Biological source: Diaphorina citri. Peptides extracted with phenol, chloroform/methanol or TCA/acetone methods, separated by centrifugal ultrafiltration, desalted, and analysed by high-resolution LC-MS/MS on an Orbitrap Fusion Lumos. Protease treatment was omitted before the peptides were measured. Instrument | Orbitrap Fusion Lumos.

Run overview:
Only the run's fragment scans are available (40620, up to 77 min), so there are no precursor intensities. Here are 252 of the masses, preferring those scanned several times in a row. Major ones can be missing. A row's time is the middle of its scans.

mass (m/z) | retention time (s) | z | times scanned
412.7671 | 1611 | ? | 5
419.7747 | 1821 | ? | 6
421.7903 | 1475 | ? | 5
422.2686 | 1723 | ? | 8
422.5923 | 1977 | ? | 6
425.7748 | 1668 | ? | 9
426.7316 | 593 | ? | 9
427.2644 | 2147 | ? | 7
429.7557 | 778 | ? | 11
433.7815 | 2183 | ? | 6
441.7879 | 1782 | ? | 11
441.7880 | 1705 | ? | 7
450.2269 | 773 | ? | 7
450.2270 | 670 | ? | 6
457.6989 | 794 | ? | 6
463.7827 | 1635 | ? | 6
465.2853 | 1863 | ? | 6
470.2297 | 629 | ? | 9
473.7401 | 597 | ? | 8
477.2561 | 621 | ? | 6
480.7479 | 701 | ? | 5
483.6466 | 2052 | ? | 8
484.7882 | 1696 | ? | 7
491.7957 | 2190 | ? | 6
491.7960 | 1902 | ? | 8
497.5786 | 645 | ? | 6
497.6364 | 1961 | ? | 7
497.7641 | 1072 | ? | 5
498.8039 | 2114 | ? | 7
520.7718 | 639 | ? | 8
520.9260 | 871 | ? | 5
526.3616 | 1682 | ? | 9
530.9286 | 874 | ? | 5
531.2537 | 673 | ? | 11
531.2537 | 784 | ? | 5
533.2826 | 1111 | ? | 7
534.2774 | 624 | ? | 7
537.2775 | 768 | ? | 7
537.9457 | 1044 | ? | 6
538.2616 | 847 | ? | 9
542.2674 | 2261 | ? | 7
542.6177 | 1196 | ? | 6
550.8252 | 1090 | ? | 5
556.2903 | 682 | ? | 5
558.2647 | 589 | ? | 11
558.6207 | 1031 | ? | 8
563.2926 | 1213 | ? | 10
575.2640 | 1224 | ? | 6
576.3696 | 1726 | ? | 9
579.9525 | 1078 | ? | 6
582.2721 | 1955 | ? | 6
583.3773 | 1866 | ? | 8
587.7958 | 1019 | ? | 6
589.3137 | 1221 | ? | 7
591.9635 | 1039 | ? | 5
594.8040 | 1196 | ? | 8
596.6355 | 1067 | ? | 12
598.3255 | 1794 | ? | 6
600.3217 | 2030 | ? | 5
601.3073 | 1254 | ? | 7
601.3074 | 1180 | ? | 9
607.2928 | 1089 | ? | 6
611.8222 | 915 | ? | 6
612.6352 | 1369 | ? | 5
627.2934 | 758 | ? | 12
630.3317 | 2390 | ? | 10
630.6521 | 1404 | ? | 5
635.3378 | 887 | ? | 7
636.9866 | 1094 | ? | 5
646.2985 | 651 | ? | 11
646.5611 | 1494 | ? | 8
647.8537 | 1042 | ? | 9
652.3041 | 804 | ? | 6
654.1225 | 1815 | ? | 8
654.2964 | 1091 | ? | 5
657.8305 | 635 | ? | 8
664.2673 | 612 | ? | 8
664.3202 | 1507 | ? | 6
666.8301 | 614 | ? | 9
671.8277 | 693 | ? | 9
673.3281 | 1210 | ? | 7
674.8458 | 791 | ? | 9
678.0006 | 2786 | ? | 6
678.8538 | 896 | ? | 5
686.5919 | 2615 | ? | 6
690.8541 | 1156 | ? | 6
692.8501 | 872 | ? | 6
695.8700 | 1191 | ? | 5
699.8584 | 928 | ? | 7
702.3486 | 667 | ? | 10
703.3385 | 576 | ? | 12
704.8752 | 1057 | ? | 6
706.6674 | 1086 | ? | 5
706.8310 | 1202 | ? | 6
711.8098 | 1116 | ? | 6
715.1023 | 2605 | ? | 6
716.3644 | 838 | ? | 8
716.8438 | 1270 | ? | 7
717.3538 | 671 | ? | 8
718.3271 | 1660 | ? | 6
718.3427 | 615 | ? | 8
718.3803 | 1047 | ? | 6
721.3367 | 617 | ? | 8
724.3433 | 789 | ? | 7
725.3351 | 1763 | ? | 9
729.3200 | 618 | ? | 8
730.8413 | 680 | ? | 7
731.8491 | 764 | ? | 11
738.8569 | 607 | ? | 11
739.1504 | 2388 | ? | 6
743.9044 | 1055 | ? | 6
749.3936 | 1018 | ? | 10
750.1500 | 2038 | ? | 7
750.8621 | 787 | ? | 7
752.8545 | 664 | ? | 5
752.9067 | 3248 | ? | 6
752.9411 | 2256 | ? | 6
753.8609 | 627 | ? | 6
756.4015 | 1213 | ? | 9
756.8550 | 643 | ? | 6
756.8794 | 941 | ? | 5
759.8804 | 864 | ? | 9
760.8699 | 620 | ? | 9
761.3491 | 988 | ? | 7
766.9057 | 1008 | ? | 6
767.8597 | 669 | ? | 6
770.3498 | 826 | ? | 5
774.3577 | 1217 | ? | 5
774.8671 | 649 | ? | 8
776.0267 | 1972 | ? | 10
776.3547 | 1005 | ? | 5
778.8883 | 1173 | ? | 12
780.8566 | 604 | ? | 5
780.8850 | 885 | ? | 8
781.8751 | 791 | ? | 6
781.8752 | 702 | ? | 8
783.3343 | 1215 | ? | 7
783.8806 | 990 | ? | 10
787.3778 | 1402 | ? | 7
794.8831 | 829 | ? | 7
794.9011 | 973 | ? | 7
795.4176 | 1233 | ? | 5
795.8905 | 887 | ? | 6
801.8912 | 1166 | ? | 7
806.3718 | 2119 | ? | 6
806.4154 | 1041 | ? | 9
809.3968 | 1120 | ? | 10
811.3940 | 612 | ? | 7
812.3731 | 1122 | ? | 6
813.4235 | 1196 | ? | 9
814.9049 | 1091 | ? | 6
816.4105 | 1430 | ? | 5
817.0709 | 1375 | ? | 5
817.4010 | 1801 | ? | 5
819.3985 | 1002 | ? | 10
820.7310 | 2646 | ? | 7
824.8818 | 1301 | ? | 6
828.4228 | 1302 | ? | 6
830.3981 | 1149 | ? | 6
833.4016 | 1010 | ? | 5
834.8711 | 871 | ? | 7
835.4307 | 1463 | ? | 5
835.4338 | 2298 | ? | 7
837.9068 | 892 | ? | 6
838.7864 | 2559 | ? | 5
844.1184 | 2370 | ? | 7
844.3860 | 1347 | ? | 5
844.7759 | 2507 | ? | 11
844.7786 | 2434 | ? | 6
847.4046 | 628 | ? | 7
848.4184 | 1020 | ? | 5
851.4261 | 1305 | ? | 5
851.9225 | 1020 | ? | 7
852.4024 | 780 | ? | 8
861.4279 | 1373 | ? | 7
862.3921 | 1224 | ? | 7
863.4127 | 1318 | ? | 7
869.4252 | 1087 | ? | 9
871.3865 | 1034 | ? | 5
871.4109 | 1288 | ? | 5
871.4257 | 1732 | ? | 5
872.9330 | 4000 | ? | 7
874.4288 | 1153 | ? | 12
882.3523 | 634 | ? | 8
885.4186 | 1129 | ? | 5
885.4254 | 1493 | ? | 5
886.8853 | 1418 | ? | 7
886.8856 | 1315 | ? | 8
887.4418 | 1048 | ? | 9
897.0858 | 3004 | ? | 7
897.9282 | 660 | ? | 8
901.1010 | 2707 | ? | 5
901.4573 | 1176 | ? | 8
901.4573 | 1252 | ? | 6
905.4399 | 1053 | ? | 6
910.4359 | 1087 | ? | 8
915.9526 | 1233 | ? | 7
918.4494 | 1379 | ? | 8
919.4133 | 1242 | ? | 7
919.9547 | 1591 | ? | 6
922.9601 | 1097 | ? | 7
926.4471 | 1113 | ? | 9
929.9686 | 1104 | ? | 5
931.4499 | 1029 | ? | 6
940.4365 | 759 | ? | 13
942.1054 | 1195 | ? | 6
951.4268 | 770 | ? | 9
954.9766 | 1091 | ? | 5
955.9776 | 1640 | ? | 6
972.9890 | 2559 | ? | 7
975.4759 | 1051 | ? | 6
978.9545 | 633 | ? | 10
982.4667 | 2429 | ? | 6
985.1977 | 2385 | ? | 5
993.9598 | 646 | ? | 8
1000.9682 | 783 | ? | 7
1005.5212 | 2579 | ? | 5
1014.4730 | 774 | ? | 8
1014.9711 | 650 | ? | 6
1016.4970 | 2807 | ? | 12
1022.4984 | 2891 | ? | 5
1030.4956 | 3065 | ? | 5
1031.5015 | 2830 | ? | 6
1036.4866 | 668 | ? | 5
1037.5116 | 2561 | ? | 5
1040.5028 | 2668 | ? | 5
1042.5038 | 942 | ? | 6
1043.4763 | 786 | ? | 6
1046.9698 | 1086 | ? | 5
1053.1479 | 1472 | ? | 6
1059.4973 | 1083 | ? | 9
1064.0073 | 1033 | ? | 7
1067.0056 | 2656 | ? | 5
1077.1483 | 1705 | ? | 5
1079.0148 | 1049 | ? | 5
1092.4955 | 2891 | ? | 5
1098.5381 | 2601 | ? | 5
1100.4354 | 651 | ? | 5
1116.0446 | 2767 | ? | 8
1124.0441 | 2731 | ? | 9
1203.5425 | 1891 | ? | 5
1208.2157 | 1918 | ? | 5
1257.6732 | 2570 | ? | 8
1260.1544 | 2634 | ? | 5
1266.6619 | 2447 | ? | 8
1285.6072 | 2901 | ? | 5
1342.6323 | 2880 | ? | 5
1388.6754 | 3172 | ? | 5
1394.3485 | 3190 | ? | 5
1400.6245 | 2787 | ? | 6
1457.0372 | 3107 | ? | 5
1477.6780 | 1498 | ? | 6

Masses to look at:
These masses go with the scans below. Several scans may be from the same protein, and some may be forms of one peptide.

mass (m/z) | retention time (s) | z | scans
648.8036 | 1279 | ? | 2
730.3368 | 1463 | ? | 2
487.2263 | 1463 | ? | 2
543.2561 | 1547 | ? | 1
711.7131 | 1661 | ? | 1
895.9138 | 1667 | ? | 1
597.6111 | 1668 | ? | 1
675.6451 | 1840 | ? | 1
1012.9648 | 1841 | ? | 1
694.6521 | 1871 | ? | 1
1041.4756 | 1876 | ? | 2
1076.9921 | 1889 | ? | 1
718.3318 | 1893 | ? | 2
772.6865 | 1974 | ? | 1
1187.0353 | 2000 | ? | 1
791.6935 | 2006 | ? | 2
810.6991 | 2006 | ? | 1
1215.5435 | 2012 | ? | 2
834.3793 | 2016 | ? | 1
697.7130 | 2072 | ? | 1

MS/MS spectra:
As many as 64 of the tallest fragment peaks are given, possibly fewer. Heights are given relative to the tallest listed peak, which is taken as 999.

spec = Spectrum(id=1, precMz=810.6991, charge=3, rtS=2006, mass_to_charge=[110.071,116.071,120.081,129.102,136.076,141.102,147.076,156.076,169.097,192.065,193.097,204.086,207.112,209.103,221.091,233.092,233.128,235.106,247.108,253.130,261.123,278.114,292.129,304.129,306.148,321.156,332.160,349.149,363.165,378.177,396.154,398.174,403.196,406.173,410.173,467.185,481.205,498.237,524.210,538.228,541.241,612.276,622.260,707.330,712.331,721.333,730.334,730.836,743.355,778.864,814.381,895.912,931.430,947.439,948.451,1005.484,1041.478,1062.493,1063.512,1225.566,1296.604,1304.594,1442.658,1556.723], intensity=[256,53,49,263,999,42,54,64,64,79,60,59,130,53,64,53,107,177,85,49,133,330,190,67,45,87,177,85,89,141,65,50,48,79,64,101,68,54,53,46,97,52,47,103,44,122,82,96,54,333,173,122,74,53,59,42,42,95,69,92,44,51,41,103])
What each peak is: 116.071: y1; 253.130: y2; 948.451: y8; 1005.484: y9; 1062.493: y10; 1225.566: y11; 1296.604: y12; 730.334: y13++; 1556.723: y14; 778.864: y14++; 814.381: y15++; 895.912: y16++; 931.430: y17++; 1041.478: y19++; 278.114: b3; 349.149: b4; 406.173: b5; 1442.658: y13-NH3; 721.333: y13-H2O++; 622.260: b7-H2O; 321.156: a4; 378.177: a5; 141.102: internal AP-CO; 169.097: internal AP; 193.097: internal GY-CO; 207.112: internal YA-CO; 221.091: internal GY; 233.128: internal PY-CO; 235.106: internal YA; 261.123: internal PY; 292.129: internal GYA; 306.148: internal AYA; 332.160: internal YAP; 363.165: internal AGYA; 398.174: internal YAY; 403.196: internal AYAP; 110.071: imm H; 136.076: imm Y; 730.836: y13++ isotope
Sequence: GGYAGYAYAPYAYGGPKYYGSHP
Match confidence: 0.99

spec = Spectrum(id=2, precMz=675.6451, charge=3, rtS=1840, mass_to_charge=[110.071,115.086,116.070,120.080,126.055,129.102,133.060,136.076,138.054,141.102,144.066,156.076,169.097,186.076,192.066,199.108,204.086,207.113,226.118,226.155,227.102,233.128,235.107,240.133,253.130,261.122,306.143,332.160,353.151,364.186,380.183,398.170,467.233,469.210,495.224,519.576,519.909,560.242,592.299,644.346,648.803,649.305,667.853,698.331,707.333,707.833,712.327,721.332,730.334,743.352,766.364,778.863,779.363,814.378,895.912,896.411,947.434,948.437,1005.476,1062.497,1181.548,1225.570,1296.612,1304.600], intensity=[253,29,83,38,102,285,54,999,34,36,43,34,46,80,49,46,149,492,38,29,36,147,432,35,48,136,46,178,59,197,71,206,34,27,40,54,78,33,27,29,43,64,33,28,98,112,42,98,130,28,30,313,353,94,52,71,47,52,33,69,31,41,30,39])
Relative to scan 1, this peptide measures about 405.16 Da lighter. The peaks in common include that scan's y9, y10, y11, y12, y13++, y14++, y15++ and y16++.
What each peak is: 116.070: y1; 253.130: y2; 560.242: y5; 1005.476: y9; 1062.497: y10; 1225.570: y11; 1296.612: y12; 648.803: y12++; 730.334: y13++; 778.863: y14++; 814.378: y15++; 895.912: y16++; 235.107: b2; 398.170: b3; 469.210: b4; 353.151: y6-H2O++; 721.332: y13-H2O++; 207.113: a2; 141.102: internal AP-CO; 169.097: internal AP; 226.155: internal PK; 233.128: internal PY-CO; 261.122: internal PY; 306.143: internal AYA; 332.160: internal YAP; 495.224: internal YAPY; 110.071: imm H; 136.076: imm Y; 649.305: y12++ isotope; 779.363: y14++ isotope; 896.411: y16++ isotope
Sequence: YAYAPYAYGGPKYYGSHP
Match confidence: 0.99

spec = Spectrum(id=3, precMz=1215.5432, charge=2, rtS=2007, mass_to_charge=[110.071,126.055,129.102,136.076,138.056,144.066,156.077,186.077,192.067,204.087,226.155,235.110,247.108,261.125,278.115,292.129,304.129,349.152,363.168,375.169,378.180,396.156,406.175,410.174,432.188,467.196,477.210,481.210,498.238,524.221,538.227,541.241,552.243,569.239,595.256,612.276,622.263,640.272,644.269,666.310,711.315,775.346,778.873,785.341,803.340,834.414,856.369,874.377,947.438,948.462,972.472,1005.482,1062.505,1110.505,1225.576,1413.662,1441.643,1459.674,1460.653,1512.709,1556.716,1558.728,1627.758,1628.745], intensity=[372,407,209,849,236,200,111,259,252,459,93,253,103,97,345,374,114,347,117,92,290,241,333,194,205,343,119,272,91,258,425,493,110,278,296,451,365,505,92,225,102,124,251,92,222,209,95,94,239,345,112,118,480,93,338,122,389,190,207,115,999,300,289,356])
Same neutral mass as scan 1, at another charge and at about the same time. The peaks in common include that scan's b4, b5, y8, y9, y10, y11, y14 and y14++.
What each peak is: 948.462: y8; 1005.482: y9; 1062.505: y10; 1225.576: y11; 1459.674: y13; 1556.716: y14; 778.873: y14++; 1627.758: y15; 278.115: b3; 349.152: b4; 406.175: b5; 569.239: b6; 640.272: b7; 803.340: b8; 874.377: b9; 1441.643: y13-H2O; 622.263: b7-H2O; 856.369: b9-H2O; 378.180: a5; 541.241: a6; 612.276: a7; 775.346: a8; 226.155: internal PK; 235.110: internal YA; 261.125: internal PY; 292.129: internal GYA; 363.168: internal AGYA; 375.169: internal YGGP; 110.071: imm H; 136.076: imm Y
Sequence: GGYAGYAYAPYAYGGPKYYGSHP
Match confidence: 0.99

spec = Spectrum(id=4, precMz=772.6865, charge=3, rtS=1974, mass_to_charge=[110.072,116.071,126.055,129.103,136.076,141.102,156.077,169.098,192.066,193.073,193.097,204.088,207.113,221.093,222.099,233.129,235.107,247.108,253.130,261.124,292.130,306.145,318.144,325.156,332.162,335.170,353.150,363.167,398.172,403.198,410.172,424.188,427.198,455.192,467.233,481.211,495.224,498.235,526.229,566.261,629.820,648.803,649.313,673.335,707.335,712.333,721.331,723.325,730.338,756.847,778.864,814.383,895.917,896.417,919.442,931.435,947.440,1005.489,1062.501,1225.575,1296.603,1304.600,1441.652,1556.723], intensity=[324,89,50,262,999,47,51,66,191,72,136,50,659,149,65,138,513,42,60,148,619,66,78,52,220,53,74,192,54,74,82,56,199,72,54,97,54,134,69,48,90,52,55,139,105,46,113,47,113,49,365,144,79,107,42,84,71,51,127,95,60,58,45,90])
Relative to scan 3, this peptide measures about 114.03 Da lighter. The peaks in common include scan 3's y9, y10, y11, y14 and y14++. Shifted by that mass: scan 3's b7 to 526.229 (b5 here).
What each peak is: 116.071: y1; 253.130: y2; 1005.489: y9; 1062.501: y10; 1225.575: y11; 1296.603: y12; 648.803: y12++; 730.338: y13++; 1556.723: y14; 778.864: y14++; 814.383: y15++; 895.917: y16++; 931.435: y17++; 235.107: b2; 292.130: b3; 455.192: b4; 526.229: b5; 353.150: y6-H2O++; 1441.652: y13-H2O; 721.331: y13-H2O++; 207.113: a2; 427.198: a4; 498.235: a5; 141.102: internal AP-CO; 169.098: internal AP; 193.097: internal GY-CO; 221.093: internal GY; 233.129: internal PY-CO; 261.124: internal PY; 306.145: internal AYA; 332.162: internal YAP; 363.167: internal AGYA; 398.172: internal YAY; 403.198: internal AYAP; 495.224: internal YAPY; 110.072: imm H; 136.076: imm Y; 896.417: y16++ isotope
Sequence: YAGYAYAPYAYGGPKYYGSHP
Match confidence: 0.99

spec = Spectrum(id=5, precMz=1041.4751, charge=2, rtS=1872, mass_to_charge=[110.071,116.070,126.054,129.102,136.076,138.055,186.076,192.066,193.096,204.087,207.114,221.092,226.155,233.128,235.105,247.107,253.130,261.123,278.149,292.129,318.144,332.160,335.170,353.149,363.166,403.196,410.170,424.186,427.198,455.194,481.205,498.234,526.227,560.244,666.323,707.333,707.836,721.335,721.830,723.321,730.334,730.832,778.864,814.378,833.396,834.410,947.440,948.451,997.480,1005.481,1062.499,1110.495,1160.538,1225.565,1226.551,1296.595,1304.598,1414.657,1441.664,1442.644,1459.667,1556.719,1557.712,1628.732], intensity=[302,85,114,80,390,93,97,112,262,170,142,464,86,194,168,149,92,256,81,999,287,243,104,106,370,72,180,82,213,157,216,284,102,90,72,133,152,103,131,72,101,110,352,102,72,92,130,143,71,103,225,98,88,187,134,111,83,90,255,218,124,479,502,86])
Compared with scan 2, this peptide measures about 57.02 Da heavier. Recurring here: scan 2's y5, y9, y10, y11, y12, y13++, y14++ and y15++. Moved by the same mass: scan 2's b2 to 292.129 (b3 here), b3 to 455.194 (b4 here), b4 to 526.227 (b5 here).
What each peak is: 116.070: y1; 253.130: y2; 560.244: y5; 948.451: y8; 1005.481: y9; 1062.499: y10; 1225.565: y11; 1296.595: y12; 1459.667: y13; 730.334: y13++; 1556.719: y14; 778.864: y14++; 814.378: y15++; 221.092: b2; 292.129: b3; 455.194: b4; 526.227: b5; 833.396: y7-H2O; 1441.664: y13-H2O; 1442.644: y13-NH3; 721.335: y13-H2O++; 721.830: y13-NH3++; 193.096: a2; 427.198: a4; 498.234: a5; 207.114: internal YA-CO; 226.155: internal PK; 233.128: internal PY-CO; 235.105: internal YA; 261.123: internal PY; 332.160: internal YAP; 403.196: internal AYAP; 110.071: imm H; 136.076: imm Y; 730.832: y13++ isotope; 1557.712: y14 isotope
Sequence: GYAYAPYAYGGPKYYGSHP
Match confidence: 0.99

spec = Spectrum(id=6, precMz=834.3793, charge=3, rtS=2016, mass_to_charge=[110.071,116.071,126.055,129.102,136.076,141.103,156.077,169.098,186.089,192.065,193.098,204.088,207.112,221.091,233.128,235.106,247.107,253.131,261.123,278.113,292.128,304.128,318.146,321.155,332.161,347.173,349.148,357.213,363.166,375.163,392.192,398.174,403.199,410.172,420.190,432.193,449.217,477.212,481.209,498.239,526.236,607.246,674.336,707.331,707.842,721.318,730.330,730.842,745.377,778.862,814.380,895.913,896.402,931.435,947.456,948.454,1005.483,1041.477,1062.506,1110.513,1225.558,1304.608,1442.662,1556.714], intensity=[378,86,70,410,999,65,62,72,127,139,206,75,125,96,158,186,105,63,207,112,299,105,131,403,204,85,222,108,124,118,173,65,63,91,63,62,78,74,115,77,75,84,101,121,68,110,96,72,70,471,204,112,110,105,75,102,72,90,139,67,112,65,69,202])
Relative to scan 1, the neutral mass is about 71.04 Da heavier. Recurring here: that scan's y11, y13++, y14, y14++, y15++, y16++, y17++ and y19++. Shifted by that mass: scan 1's b3 to 349.148 (b4 here), b4 to 420.190 (b5 here), b5 to 477.212 (b6 here).
What each peak is: 116.071: y1; 253.131: y2; 948.454: y8; 1005.483: y9; 1062.506: y10; 1225.558: y11; 730.330: y13++; 1556.714: y14; 778.862: y14++; 814.380: y15++; 895.913: y16++; 931.435: y17++; 1041.477: y19++; 186.089: b3; 349.148: b4; 420.190: b5; 477.212: b6; 1442.662: y13-NH3; 721.318: y13-H2O++; 321.155: a4; 392.192: a5; 449.217: a6; 141.103: internal AP-CO; 169.098: internal AP; 193.098: internal GY-CO; 207.112: internal YA-CO; 221.091: internal GY; 233.128: internal PY-CO; 235.106: internal YA; 261.123: internal PY; 278.113: internal GGY; 292.128: internal GYA; 332.161: internal YAP; 363.166: internal AGYA; 398.174: internal YAY; 403.199: internal AYAP; 110.071: imm H; 136.076: imm Y
Sequence: AGGYAGYAYAPYAYGGPKYYGSHP
Match confidence: 0.99

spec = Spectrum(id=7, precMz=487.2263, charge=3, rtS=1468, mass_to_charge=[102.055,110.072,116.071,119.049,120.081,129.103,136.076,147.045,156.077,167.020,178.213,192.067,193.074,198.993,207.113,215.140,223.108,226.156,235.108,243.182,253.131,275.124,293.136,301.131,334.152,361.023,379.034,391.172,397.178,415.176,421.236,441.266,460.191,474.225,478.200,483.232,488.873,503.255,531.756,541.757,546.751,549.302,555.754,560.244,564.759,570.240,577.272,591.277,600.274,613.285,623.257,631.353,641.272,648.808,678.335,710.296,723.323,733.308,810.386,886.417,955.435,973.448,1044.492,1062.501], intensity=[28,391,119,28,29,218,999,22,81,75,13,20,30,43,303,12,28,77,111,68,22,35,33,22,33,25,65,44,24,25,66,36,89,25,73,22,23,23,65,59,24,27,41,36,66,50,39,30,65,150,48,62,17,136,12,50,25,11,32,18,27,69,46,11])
Compared with scan 2, the neutral mass is about 565.26 Da lighter. Shared peaks include scan 2's b2, y1, y2, y5, y10 and y12++. Moved by the same mass, divided by the ion's charge: scan 2's y15++ to 531.756 (y10++ here), y16++ to 613.285 (y11++ here).
What each peak is: 116.071: y1; 253.131: y2; 397.178: y4; 560.244: y5; 723.323: y6; 1062.501: y10; 531.756: y10++; 613.285: y11++; 648.808: y12++; 235.108: b2; 1044.492: y10-H2O; 207.113: a2; 226.156: internal PK; 110.072: imm H; 136.076: imm Y
Sequence: YAYGGPKYYGSHP
Match confidence: 0.99

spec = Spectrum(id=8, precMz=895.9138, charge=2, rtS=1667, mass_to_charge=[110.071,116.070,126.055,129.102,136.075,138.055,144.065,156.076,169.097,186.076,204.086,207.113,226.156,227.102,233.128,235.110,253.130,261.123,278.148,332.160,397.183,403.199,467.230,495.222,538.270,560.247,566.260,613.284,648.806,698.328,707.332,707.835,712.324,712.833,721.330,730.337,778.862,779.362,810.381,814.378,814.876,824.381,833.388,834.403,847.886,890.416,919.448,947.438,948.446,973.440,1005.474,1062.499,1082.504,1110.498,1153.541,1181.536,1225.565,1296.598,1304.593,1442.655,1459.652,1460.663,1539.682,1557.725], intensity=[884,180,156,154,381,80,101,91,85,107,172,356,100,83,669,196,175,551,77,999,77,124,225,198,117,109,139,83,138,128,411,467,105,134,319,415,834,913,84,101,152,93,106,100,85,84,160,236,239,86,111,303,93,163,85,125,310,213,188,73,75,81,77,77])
Against scan 2, the neutral mass is about 234.10 Da lighter. The peaks in common include scan 2's y9, y10, y11, y12, y12++, y13++, y14++ and y15++.
What each peak is: 116.070: y1; 253.130: y2; 397.183: y4; 560.247: y5; 948.446: y8; 1005.474: y9; 1062.499: y10; 1225.565: y11; 613.284: y11++; 1296.598: y12; 648.806: y12++; 1459.652: y13; 730.337: y13++; 778.862: y14++; 814.378: y15++; 235.110: b2; 332.160: b3; 495.222: b4; 566.260: b5; 833.388: y7-H2O; 721.330: y13-H2O++; 1539.682: y14-NH3; 207.113: a2; 467.230: a4; 169.097: internal AP; 226.156: internal PK; 233.128: internal PY-CO; 261.123: internal PY; 403.199: internal APYA; 110.071: imm H; 136.075: imm Y; 779.362: y14++ isotope; 814.876: y15++ isotope; 1460.663: y13 isotope
Sequence: YAPYAYGGPKYYGSHP
Match confidence: 0.99

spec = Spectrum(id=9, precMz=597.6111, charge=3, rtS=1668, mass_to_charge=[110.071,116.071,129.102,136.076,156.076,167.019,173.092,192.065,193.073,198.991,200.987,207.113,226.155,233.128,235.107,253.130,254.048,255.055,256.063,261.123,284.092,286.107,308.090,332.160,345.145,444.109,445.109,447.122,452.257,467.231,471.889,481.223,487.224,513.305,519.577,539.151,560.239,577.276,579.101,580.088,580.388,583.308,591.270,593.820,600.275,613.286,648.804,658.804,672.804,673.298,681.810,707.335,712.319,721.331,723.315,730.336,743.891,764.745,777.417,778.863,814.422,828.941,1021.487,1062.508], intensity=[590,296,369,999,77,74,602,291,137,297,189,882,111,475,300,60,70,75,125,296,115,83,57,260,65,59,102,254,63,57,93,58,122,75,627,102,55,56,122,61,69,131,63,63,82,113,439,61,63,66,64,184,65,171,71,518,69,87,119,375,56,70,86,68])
Same neutral mass as scan 8, in a different charge state and at about the same time. The peaks in common include that scan's b3, y1, y2, y10, y11++, y12++, y13++ and y14++.
What each peak is: 116.071: y1; 253.130: y2; 723.315: y6; 1062.508: y10; 613.286: y11++; 648.804: y12++; 730.336: y13++; 487.224: y13+++; 778.863: y14++; 519.577: y14+++; 235.107: b2; 332.160: b3; 721.331: y13-H2O++; 207.113: a2; 226.155: internal PK; 233.128: internal PY-CO; 261.123: internal PY; 110.071: imm H; 136.076: imm Y
Sequence: YAPYAYGGPKYYGSHP
Match confidence: 0.99

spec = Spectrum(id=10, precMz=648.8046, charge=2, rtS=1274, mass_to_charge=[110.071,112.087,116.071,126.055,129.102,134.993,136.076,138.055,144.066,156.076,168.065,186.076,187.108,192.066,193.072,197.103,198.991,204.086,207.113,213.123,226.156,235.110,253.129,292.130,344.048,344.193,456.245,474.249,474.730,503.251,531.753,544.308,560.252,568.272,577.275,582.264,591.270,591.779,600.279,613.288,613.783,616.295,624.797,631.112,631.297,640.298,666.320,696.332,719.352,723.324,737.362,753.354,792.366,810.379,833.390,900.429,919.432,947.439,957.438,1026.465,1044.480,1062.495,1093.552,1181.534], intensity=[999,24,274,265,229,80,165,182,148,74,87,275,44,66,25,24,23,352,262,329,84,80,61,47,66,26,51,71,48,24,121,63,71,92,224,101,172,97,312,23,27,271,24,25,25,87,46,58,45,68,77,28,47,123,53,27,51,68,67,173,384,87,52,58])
Relative to scan 7, the neutral mass is about 163.06 Da lighter. The peaks in common include scan 7's y1, y2, y5, y10, y10++ and y11++.
What each peak is: 116.071: y1; 253.129: y2; 560.252: y5; 474.730: y8++; 503.251: y9++; 1062.495: y10; 531.753: y10++; 613.288: y11++; 235.110: b2; 292.130: b3; 737.362: b7; 900.429: b8; 957.438: b9; 1044.480: b10; 1181.534: b11; 591.270: b11++; 833.390: y7-H2O; 719.352: b7-H2O; 1026.465: b10-H2O; 582.264: b11-H2O++; 207.113: a2; 640.298: prec-NH3++; 226.156: internal PK; 696.332: internal PKYYGS; 110.071: imm H; 136.076: imm Y
Sequence: AYGGPKYYGSHP
Match confidence: 0.99

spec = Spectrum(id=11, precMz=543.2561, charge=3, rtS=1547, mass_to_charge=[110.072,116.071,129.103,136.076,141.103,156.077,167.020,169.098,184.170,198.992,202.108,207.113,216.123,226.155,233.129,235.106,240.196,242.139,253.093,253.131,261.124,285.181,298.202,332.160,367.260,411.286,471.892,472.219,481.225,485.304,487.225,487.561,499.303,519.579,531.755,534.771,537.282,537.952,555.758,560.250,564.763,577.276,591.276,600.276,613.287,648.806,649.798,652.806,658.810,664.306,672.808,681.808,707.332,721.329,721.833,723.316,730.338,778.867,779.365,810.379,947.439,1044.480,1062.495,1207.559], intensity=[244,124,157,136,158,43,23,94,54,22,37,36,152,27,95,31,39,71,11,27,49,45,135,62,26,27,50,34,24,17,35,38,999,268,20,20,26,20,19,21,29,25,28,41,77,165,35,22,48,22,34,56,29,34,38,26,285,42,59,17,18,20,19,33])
Compared with scan 9, the neutral mass is about 163.07 Da lighter. Recurring here: that scan's y6, y10, y11++, y12++, y13++, y13+++, y14++ and y14+++. Moved by the same mass: scan 9's b3 to 169.098 (b2 here).
What each peak is: 116.071: y1; 253.131: y2; 560.250: y5; 723.316: y6; 1062.495: y10; 531.755: y10++; 613.287: y11++; 648.806: y12++; 730.338: y13++; 487.225: y13+++; 778.867: y14++; 519.579: y14+++; 169.098: b2; 332.160: b3; 1207.559: y11-H2O; 721.329: y13-H2O++; 721.833: y13-NH3++; 141.103: a2; 110.072: imm H; 136.076: imm Y; 487.561: y13+++ isotope; 779.365: y14++ isotope
Sequence: APYAYGGPKYYGSHP
Match confidence: 0.99

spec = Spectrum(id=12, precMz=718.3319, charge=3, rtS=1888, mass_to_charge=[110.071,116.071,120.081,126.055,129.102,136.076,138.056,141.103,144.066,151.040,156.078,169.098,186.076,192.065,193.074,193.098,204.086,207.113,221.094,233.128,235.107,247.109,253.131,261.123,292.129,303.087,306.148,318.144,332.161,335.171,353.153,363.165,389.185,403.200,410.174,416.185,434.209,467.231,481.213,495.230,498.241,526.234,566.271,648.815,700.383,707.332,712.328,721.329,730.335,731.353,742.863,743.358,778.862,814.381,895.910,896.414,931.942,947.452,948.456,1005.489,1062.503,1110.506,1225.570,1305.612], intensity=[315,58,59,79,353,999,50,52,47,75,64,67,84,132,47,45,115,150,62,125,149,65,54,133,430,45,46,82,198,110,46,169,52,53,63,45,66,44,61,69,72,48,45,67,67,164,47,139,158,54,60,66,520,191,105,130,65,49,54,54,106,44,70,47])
Against scan 5, this peptide measures about 71.04 Da heavier. The peaks in common include scan 5's y2, y8, y9, y10, y11, y13++, y14++ and y15++. Moved by the same mass: that scan's b2 to 292.129 (b3 here), b3 to 363.165 (b4 here), b4 to 526.234 (b5 here).
What each peak is: 116.071: y1; 253.131: y2; 948.456: y8; 1005.489: y9; 1062.503: y10; 1225.570: y11; 648.815: y12++; 730.335: y13++; 778.862: y14++; 814.381: y15++; 895.910: y16++; 292.129: b3; 363.165: b4; 526.234: b5; 353.153: y6-H2O++; 721.329: y13-H2O++; 707.332: b14-NH3++; 335.171: a4; 712.328: prec-H2O+++; 141.103: internal AP-CO; 169.098: internal AP; 193.098: internal GY-CO; 207.113: internal YA-CO; 221.094: internal GY; 233.128: internal PY-CO; 235.107: internal YA; 261.123: internal PY; 306.148: internal AYA; 332.161: internal YAP; 403.200: internal AYAP; 110.071: imm H; 136.076: imm Y; 896.414: y16++ isotope
Sequence: AGYAYAPYAYGGPKYYGSHP
Match confidence: 0.99

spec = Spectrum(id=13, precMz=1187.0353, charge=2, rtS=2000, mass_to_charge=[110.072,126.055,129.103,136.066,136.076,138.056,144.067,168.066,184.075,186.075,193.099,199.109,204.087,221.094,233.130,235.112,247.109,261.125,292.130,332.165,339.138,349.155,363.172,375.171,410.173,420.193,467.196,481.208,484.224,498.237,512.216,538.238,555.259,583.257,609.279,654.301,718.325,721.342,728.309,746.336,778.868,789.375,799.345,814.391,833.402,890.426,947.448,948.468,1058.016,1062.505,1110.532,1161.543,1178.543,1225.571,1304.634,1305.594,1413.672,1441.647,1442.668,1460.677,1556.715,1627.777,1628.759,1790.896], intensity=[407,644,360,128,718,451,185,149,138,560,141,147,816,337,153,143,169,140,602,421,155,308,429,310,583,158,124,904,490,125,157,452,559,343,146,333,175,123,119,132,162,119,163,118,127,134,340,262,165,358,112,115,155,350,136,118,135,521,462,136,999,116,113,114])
Relative to scan 3, this peptide measures about 57.02 Da lighter. Shared peaks include scan 3's y8, y10, y11, y14, y14++ and y15. Moved by the same mass: scan 3's b3 to 221.094 (b2 here), b4 to 292.130 (b3 here), b5 to 349.155 (b4 here), b6 to 512.216 (b5 here), b7 to 583.257 (b6 here).
What each peak is: 948.468: y8; 1062.505: y10; 1225.571: y11; 1556.715: y14; 778.868: y14++; 1627.777: y15; 814.391: y15++; 221.094: b2; 292.130: b3; 349.155: b4; 512.216: b5; 583.257: b6; 833.402: y7-H2O; 1441.647: y13-H2O; 1442.668: y13-NH3; 721.342: y13-H2O++; 728.309: b7-H2O; 799.345: b8-H2O; 193.099: a2; 484.224: a5; 555.259: a6; 1178.543: prec-NH3++; 332.165: internal YAP; 363.172: internal AGYA; 375.171: internal YGGP; 110.072: imm H; 136.076: imm Y
Sequence: GYAGYAYAPYAYGGPKYYGSHP
Match confidence: 0.90

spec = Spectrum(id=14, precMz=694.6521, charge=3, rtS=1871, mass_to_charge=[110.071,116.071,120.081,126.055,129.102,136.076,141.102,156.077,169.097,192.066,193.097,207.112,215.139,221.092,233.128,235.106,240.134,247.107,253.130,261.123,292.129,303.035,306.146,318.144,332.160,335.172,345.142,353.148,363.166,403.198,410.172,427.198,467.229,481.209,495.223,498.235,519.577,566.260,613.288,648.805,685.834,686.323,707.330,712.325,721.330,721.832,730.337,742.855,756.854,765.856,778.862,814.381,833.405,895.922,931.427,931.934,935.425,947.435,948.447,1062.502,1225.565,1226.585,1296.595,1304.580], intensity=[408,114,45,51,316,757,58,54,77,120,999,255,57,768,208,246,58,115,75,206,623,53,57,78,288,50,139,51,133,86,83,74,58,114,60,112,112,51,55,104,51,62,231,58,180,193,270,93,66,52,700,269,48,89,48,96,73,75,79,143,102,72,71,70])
Same neutral mass as scan 5, in a different charge state and at about the same time. Recurring here: that scan's y1, y2, y10, y11, y12, y13++, y14++ and y15++.
What each peak is: 116.071: y1; 253.130: y2; 1062.502: y10; 1225.565: y11; 613.288: y11++; 1296.595: y12; 648.805: y12++; 730.337: y13++; 778.862: y14++; 814.381: y15++; 895.922: y16++; 931.427: y17++; 221.092: b2; 292.129: b3; 721.330: y13-H2O++; 193.097: a2; 141.102: internal AP-CO; 169.097: internal AP; 207.112: internal YA-CO; 233.128: internal PY-CO; 235.106: internal YA; 261.123: internal PY; 306.146: internal AYA; 332.160: internal YAP; 403.198: internal AYAP; 495.223: internal YAPY; 110.071: imm H; 136.076: imm Y; 721.832: y13-H2O++ isotope; 931.934: y17++ isotope
Sequence: GYAYAPYAYGGPKYYGSHP
Match confidence: 0.99

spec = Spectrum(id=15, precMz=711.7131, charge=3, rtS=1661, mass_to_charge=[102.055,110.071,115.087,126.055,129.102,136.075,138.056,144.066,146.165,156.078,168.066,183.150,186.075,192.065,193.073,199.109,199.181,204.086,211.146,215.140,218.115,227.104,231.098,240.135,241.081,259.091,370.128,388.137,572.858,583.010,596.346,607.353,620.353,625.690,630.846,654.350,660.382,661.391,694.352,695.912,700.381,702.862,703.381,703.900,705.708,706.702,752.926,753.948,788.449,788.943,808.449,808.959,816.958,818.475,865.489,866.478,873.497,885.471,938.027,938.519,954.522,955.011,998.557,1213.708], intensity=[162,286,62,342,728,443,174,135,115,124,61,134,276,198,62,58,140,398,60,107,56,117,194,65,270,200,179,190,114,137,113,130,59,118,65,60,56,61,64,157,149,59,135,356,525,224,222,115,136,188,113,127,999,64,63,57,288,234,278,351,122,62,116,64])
What each peak is: 215.140: y2; 788.449: y6; 596.346: y10++; 660.382: y11++; 695.912: y12++; 752.926: y13++; 816.958: y15++; 873.497: y16++; 938.027: y17++; 259.091: b2; 388.137: b3; 808.449: y15-NH3++; 241.081: b2-H2O; 370.128: b3-H2O; 102.055: a1; 231.098: a2; 705.708: prec-H2O+++
Sequence: EEELGANAKFAGKNFRRPV
Match confidence: 0.99

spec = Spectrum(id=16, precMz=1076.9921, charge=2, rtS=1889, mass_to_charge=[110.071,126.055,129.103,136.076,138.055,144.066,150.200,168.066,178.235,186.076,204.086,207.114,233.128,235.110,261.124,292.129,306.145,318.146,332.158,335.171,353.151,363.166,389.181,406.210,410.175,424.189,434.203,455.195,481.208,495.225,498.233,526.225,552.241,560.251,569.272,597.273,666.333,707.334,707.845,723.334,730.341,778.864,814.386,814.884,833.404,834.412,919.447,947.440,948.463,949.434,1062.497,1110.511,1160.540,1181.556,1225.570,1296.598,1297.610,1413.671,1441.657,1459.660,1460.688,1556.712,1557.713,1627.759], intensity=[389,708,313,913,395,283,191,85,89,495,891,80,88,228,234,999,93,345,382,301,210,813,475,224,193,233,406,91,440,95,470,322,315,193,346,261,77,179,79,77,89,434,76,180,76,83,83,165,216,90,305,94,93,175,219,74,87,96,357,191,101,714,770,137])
Same neutral mass as scan 12, at another charge and at about the same time. Shared peaks include scan 12's b4, b5, y8, y10, y11, y13++, y14++ and y15++.
What each peak is: 560.251: y5; 948.463: y8; 1062.497: y10; 1225.570: y11; 1296.598: y12; 1459.660: y13; 730.341: y13++; 1556.712: y14; 778.864: y14++; 1627.759: y15; 814.386: y15++; 292.129: b3; 363.166: b4; 526.225: b5; 597.273: b6; 833.404: y7-H2O; 1441.657: y13-H2O; 1413.671: b14-NH3; 707.334: b14-NH3++; 335.171: a4; 498.233: a5; 569.272: a6; 306.145: internal AYA; 455.195: internal GYAY; 495.225: internal YAPY; 110.071: imm H; 136.076: imm Y; 1297.610: y12 isotope; 1557.713: y14 isotope
Sequence: AGYAYAPYAYGGPKYYGSHP
Match confidence: 0.99

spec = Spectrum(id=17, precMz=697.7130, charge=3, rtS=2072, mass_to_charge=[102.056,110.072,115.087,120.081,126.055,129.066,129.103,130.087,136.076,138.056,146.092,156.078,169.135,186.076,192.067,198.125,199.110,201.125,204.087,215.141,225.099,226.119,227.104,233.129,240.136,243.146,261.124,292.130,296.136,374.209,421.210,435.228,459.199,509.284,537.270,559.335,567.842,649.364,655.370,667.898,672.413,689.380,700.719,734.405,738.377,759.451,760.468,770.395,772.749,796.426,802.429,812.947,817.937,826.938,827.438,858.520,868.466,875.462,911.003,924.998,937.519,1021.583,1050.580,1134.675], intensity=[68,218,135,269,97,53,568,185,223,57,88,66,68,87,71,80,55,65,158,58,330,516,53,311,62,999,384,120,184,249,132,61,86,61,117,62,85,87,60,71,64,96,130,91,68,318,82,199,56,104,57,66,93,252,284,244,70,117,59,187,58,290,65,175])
What each peak is: 146.092: y1; 243.146: y2; 225.099: b2; 296.136: b3; 459.199: b4; 802.429: b7; 655.370: b12++; 770.395: b14++; 826.938: b15++; 875.462: b16++; 924.998: b17++; 129.066: y1-NH3; 226.119: y2-NH3; 649.364: y6-H2O; 817.937: b15-H2O++; 110.072: imm H; 136.076: imm Y; 827.438: b15++ isotope
Sequence: SHAYSKKPPVTIDDLPVPQ-(amid)
Match confidence: 0.99

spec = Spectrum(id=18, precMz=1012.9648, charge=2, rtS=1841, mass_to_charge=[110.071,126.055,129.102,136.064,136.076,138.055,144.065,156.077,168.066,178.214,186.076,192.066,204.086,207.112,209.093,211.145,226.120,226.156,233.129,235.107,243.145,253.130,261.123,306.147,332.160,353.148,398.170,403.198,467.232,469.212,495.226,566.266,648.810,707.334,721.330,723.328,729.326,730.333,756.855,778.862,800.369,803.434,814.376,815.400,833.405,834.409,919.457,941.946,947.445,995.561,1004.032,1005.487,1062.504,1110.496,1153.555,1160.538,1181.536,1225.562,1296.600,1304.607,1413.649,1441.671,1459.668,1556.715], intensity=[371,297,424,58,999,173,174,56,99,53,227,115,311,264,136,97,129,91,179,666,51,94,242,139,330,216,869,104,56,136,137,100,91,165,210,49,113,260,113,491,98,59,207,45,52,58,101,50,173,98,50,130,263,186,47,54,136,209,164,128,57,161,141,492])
Same neutral mass as scan 2, in a different charge state and at about the same time. The peaks in common include scan 2's y9, y10, y11, y12, y12++, y13++, y14++ and y15++.
What each peak is: 253.130: y2; 1005.487: y9; 1062.504: y10; 1225.562: y11; 1296.600: y12; 648.810: y12++; 1459.668: y13; 730.333: y13++; 1556.715: y14; 778.862: y14++; 814.376: y15++; 235.107: b2; 398.170: b3; 469.212: b4; 566.266: b5; 729.326: b6; 800.369: b7; 833.405: y7-H2O; 1441.671: y13-H2O; 721.330: y13-H2O++; 207.112: a2; 226.156: internal PK; 233.129: internal PY-CO; 261.123: internal PY; 306.147: internal AYA; 332.160: internal YAP; 403.198: internal AYAP; 495.226: internal YAPY; 110.071: imm H; 136.076: imm Y
Sequence: YAYAPYAYGGPKYYGSHP
Match confidence: 0.99

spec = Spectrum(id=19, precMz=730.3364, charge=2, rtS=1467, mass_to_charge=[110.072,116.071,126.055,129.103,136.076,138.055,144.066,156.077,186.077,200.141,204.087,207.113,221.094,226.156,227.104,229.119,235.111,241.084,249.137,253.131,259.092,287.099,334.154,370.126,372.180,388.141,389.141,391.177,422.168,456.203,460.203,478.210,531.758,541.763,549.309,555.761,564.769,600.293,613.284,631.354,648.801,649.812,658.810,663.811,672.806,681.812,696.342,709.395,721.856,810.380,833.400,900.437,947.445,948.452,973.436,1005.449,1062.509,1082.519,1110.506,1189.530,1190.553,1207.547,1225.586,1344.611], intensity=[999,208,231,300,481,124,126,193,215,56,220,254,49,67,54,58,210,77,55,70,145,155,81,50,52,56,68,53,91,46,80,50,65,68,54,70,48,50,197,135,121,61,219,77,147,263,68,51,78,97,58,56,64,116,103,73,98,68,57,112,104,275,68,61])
The same neutral mass as scan 7, at another charge and at about the same time. Shared peaks include that scan's b2, y1, y2, y10, y10++, y11++ and y12++.
What each peak is: 116.071: y1; 253.131: y2; 948.452: y8; 1062.509: y10; 531.758: y10++; 1225.586: y11; 613.284: y11++; 648.801: y12++; 235.111: b2; 900.437: b8; 1207.547: b11; 1344.611: b12; 672.806: b12++; 833.400: y7-H2O; 1189.530: b11-H2O; 663.811: b12-H2O++; 207.113: a2; 221.094: internal YG; 226.156: internal PK; 696.342: internal PKYYGS; 110.072: imm H; 136.076: imm Y
Sequence: YAYGGPKYYGSHP
Match confidence: 0.99

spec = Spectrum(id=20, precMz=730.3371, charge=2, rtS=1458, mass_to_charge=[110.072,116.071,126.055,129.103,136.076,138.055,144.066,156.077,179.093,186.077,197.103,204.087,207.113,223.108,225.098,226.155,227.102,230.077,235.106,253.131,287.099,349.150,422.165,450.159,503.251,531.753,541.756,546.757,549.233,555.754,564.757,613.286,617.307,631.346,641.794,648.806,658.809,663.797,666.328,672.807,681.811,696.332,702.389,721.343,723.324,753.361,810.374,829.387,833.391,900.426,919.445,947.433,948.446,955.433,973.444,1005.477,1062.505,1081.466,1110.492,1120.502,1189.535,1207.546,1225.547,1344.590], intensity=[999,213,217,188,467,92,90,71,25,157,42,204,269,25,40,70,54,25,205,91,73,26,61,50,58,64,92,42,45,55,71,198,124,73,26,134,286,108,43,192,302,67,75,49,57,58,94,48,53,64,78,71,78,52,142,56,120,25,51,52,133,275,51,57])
Same precursor as scan 19 and at about the same time. Shared peaks include scan 19's b12++, y1, y2, y8, y10, y10++, y11++ and y12++.
What each peak is: 116.071: y1; 253.131: y2; 723.324: y6; 948.446: y8; 1005.477: y9; 503.251: y9++; 1062.505: y10; 531.753: y10++; 1225.547: y11; 613.286: y11++; 648.806: y12++; 235.106: b2; 900.426: b8; 1120.502: b10; 1207.546: b11; 1344.590: b12; 672.807: b12++; 833.391: y7-H2O; 1189.535: b11-H2O; 663.797: b12-H2O++; 207.113: a2; 721.343: prec-H2O++; 197.103: internal SH-CO; 225.098: internal SH; 226.155: internal PK; 349.150: internal AYGG; 696.332: internal PKYYGS; 110.072: imm H; 136.076: imm Y
Sequence: YAYGGPKYYGSHP
Match confidence: 0.99

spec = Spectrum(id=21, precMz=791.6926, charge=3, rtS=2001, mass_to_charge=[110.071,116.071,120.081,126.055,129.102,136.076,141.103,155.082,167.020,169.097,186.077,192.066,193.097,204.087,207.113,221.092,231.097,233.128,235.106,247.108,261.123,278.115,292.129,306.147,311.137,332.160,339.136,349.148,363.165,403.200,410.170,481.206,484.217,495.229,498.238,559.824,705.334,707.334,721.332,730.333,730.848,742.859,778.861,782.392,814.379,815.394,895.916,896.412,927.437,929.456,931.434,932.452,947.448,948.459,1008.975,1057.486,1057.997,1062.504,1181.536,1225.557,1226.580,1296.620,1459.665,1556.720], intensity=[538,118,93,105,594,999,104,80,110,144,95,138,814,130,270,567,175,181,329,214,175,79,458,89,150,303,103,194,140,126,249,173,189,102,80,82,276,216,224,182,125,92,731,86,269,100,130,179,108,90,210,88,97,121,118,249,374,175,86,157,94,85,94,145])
The same neutral mass as scan 13, at another charge and at about the same time. The peaks in common include scan 13's b3, b4, y8, y10, y11, y14, y14++ and y15++.
What each peak is: 116.071: y1; 948.459: y8; 1062.504: y10; 1225.557: y11; 1296.620: y12; 1459.665: y13; 730.333: y13++; 1556.720: y14; 778.861: y14++; 814.379: y15++; 895.916: y16++; 931.434: y17++; 221.092: b2; 292.129: b3; 349.148: b4; 721.332: y13-H2O++; 193.097: a2; 141.103: internal AP-CO; 155.082: internal GP; 169.097: internal AP; 207.113: internal YA-CO; 233.128: internal PY-CO; 235.106: internal YA; 261.123: internal PY; 278.115: internal YGG; 306.147: internal AYA; 332.160: internal YAP; 363.165: internal AGYA; 403.200: internal AYAP; 110.071: imm H; 136.076: imm Y; 896.412: y16++ isotope
Sequence: GYAGYAYAPYAYGGPKYYGSHP
Match confidence: 0.99

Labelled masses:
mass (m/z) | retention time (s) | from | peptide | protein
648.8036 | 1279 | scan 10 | AYGGPKYYGSHP | Cuticle protein 12.5-like (A0A3Q0JK44)
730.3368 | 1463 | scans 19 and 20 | YAYGGPKYYGSHP | Cuticle protein 12.5-like (A0A3Q0JK44)
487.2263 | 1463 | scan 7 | YAYGGPKYYGSHP | Cuticle protein 12.5-like (A0A3Q0JK44)
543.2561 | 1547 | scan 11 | APYAYGGPKYYGSHP | Cuticle protein 12.5-like (A0A3Q0JK44)
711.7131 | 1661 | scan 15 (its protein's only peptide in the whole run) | EEELGANAKFAGKNFRRPV | Enolase (A0A3Q0JGQ6) (rests on one peptide)
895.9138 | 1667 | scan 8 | YAPYAYGGPKYYGSHP | Cuticle protein 12.5-like (A0A3Q0JK44)
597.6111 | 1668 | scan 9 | YAPYAYGGPKYYGSHP | Cuticle protein 12.5-like (A0A3Q0JK44)
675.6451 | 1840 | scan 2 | YAYAPYAYGGPKYYGSHP | Cuticle protein 12.5-like (A0A3Q0JK44)
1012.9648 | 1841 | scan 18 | YAYAPYAYGGPKYYGSHP | Cuticle protein 12.5-like (A0A3Q0JK44)
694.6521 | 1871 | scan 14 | GYAYAPYAYGGPKYYGSHP | Cuticle protein 12.5-like (A0A3Q0JK44)
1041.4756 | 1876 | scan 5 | GYAYAPYAYGGPKYYGSHP | Cuticle protein 12.5-like (A0A3Q0JK44)
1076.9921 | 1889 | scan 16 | AGYAYAPYAYGGPKYYGSHP | Cuticle protein 12.5-like (A0A3Q0JK44)
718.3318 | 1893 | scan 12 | AGYAYAPYAYGGPKYYGSHP | Cuticle protein 12.5-like (A0A3Q0JK44)
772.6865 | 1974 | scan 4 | YAGYAYAPYAYGGPKYYGSHP | Cuticle protein 12.5-like (A0A3Q0JK44)
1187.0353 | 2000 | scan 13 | GYAGYAYAPYAYGGPKYYGSHP | Cuticle protein 12.5-like (A0A3Q0JK44)
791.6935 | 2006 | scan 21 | GYAGYAYAPYAYGGPKYYGSHP | Cuticle protein 12.5-like (A0A3Q0JK44)
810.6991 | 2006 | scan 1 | GGYAGYAYAPYAYGGPKYYGSHP | Cuticle protein 12.5-like (A0A3Q0JK44)
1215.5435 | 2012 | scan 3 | GGYAGYAYAPYAYGGPKYYGSHP | Cuticle protein 12.5-like (A0A3Q0JK44)
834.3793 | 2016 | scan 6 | AGGYAGYAYAPYAYGGPKYYGSHP | Cuticle protein 12.5-like (A0A3Q0JK44)
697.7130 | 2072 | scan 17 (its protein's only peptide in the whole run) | SHAYSKKPPVTIDDLPVPQ-(amid) | Uncharacterized protein LOC103524184 (A0A1S3DT23) (rests on one peptide)

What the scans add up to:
- Scans 1, 2, 3, 4, 5, 6, 7, 8, 9, 10, 11, 12, 13, 14, 16, 18, 19, 20 and 21: 11 peptides of Cuticle protein 12.5-like (LOC103520723, A0A3Q0JK44). These scans cover residues 136-159 of its 159 residues.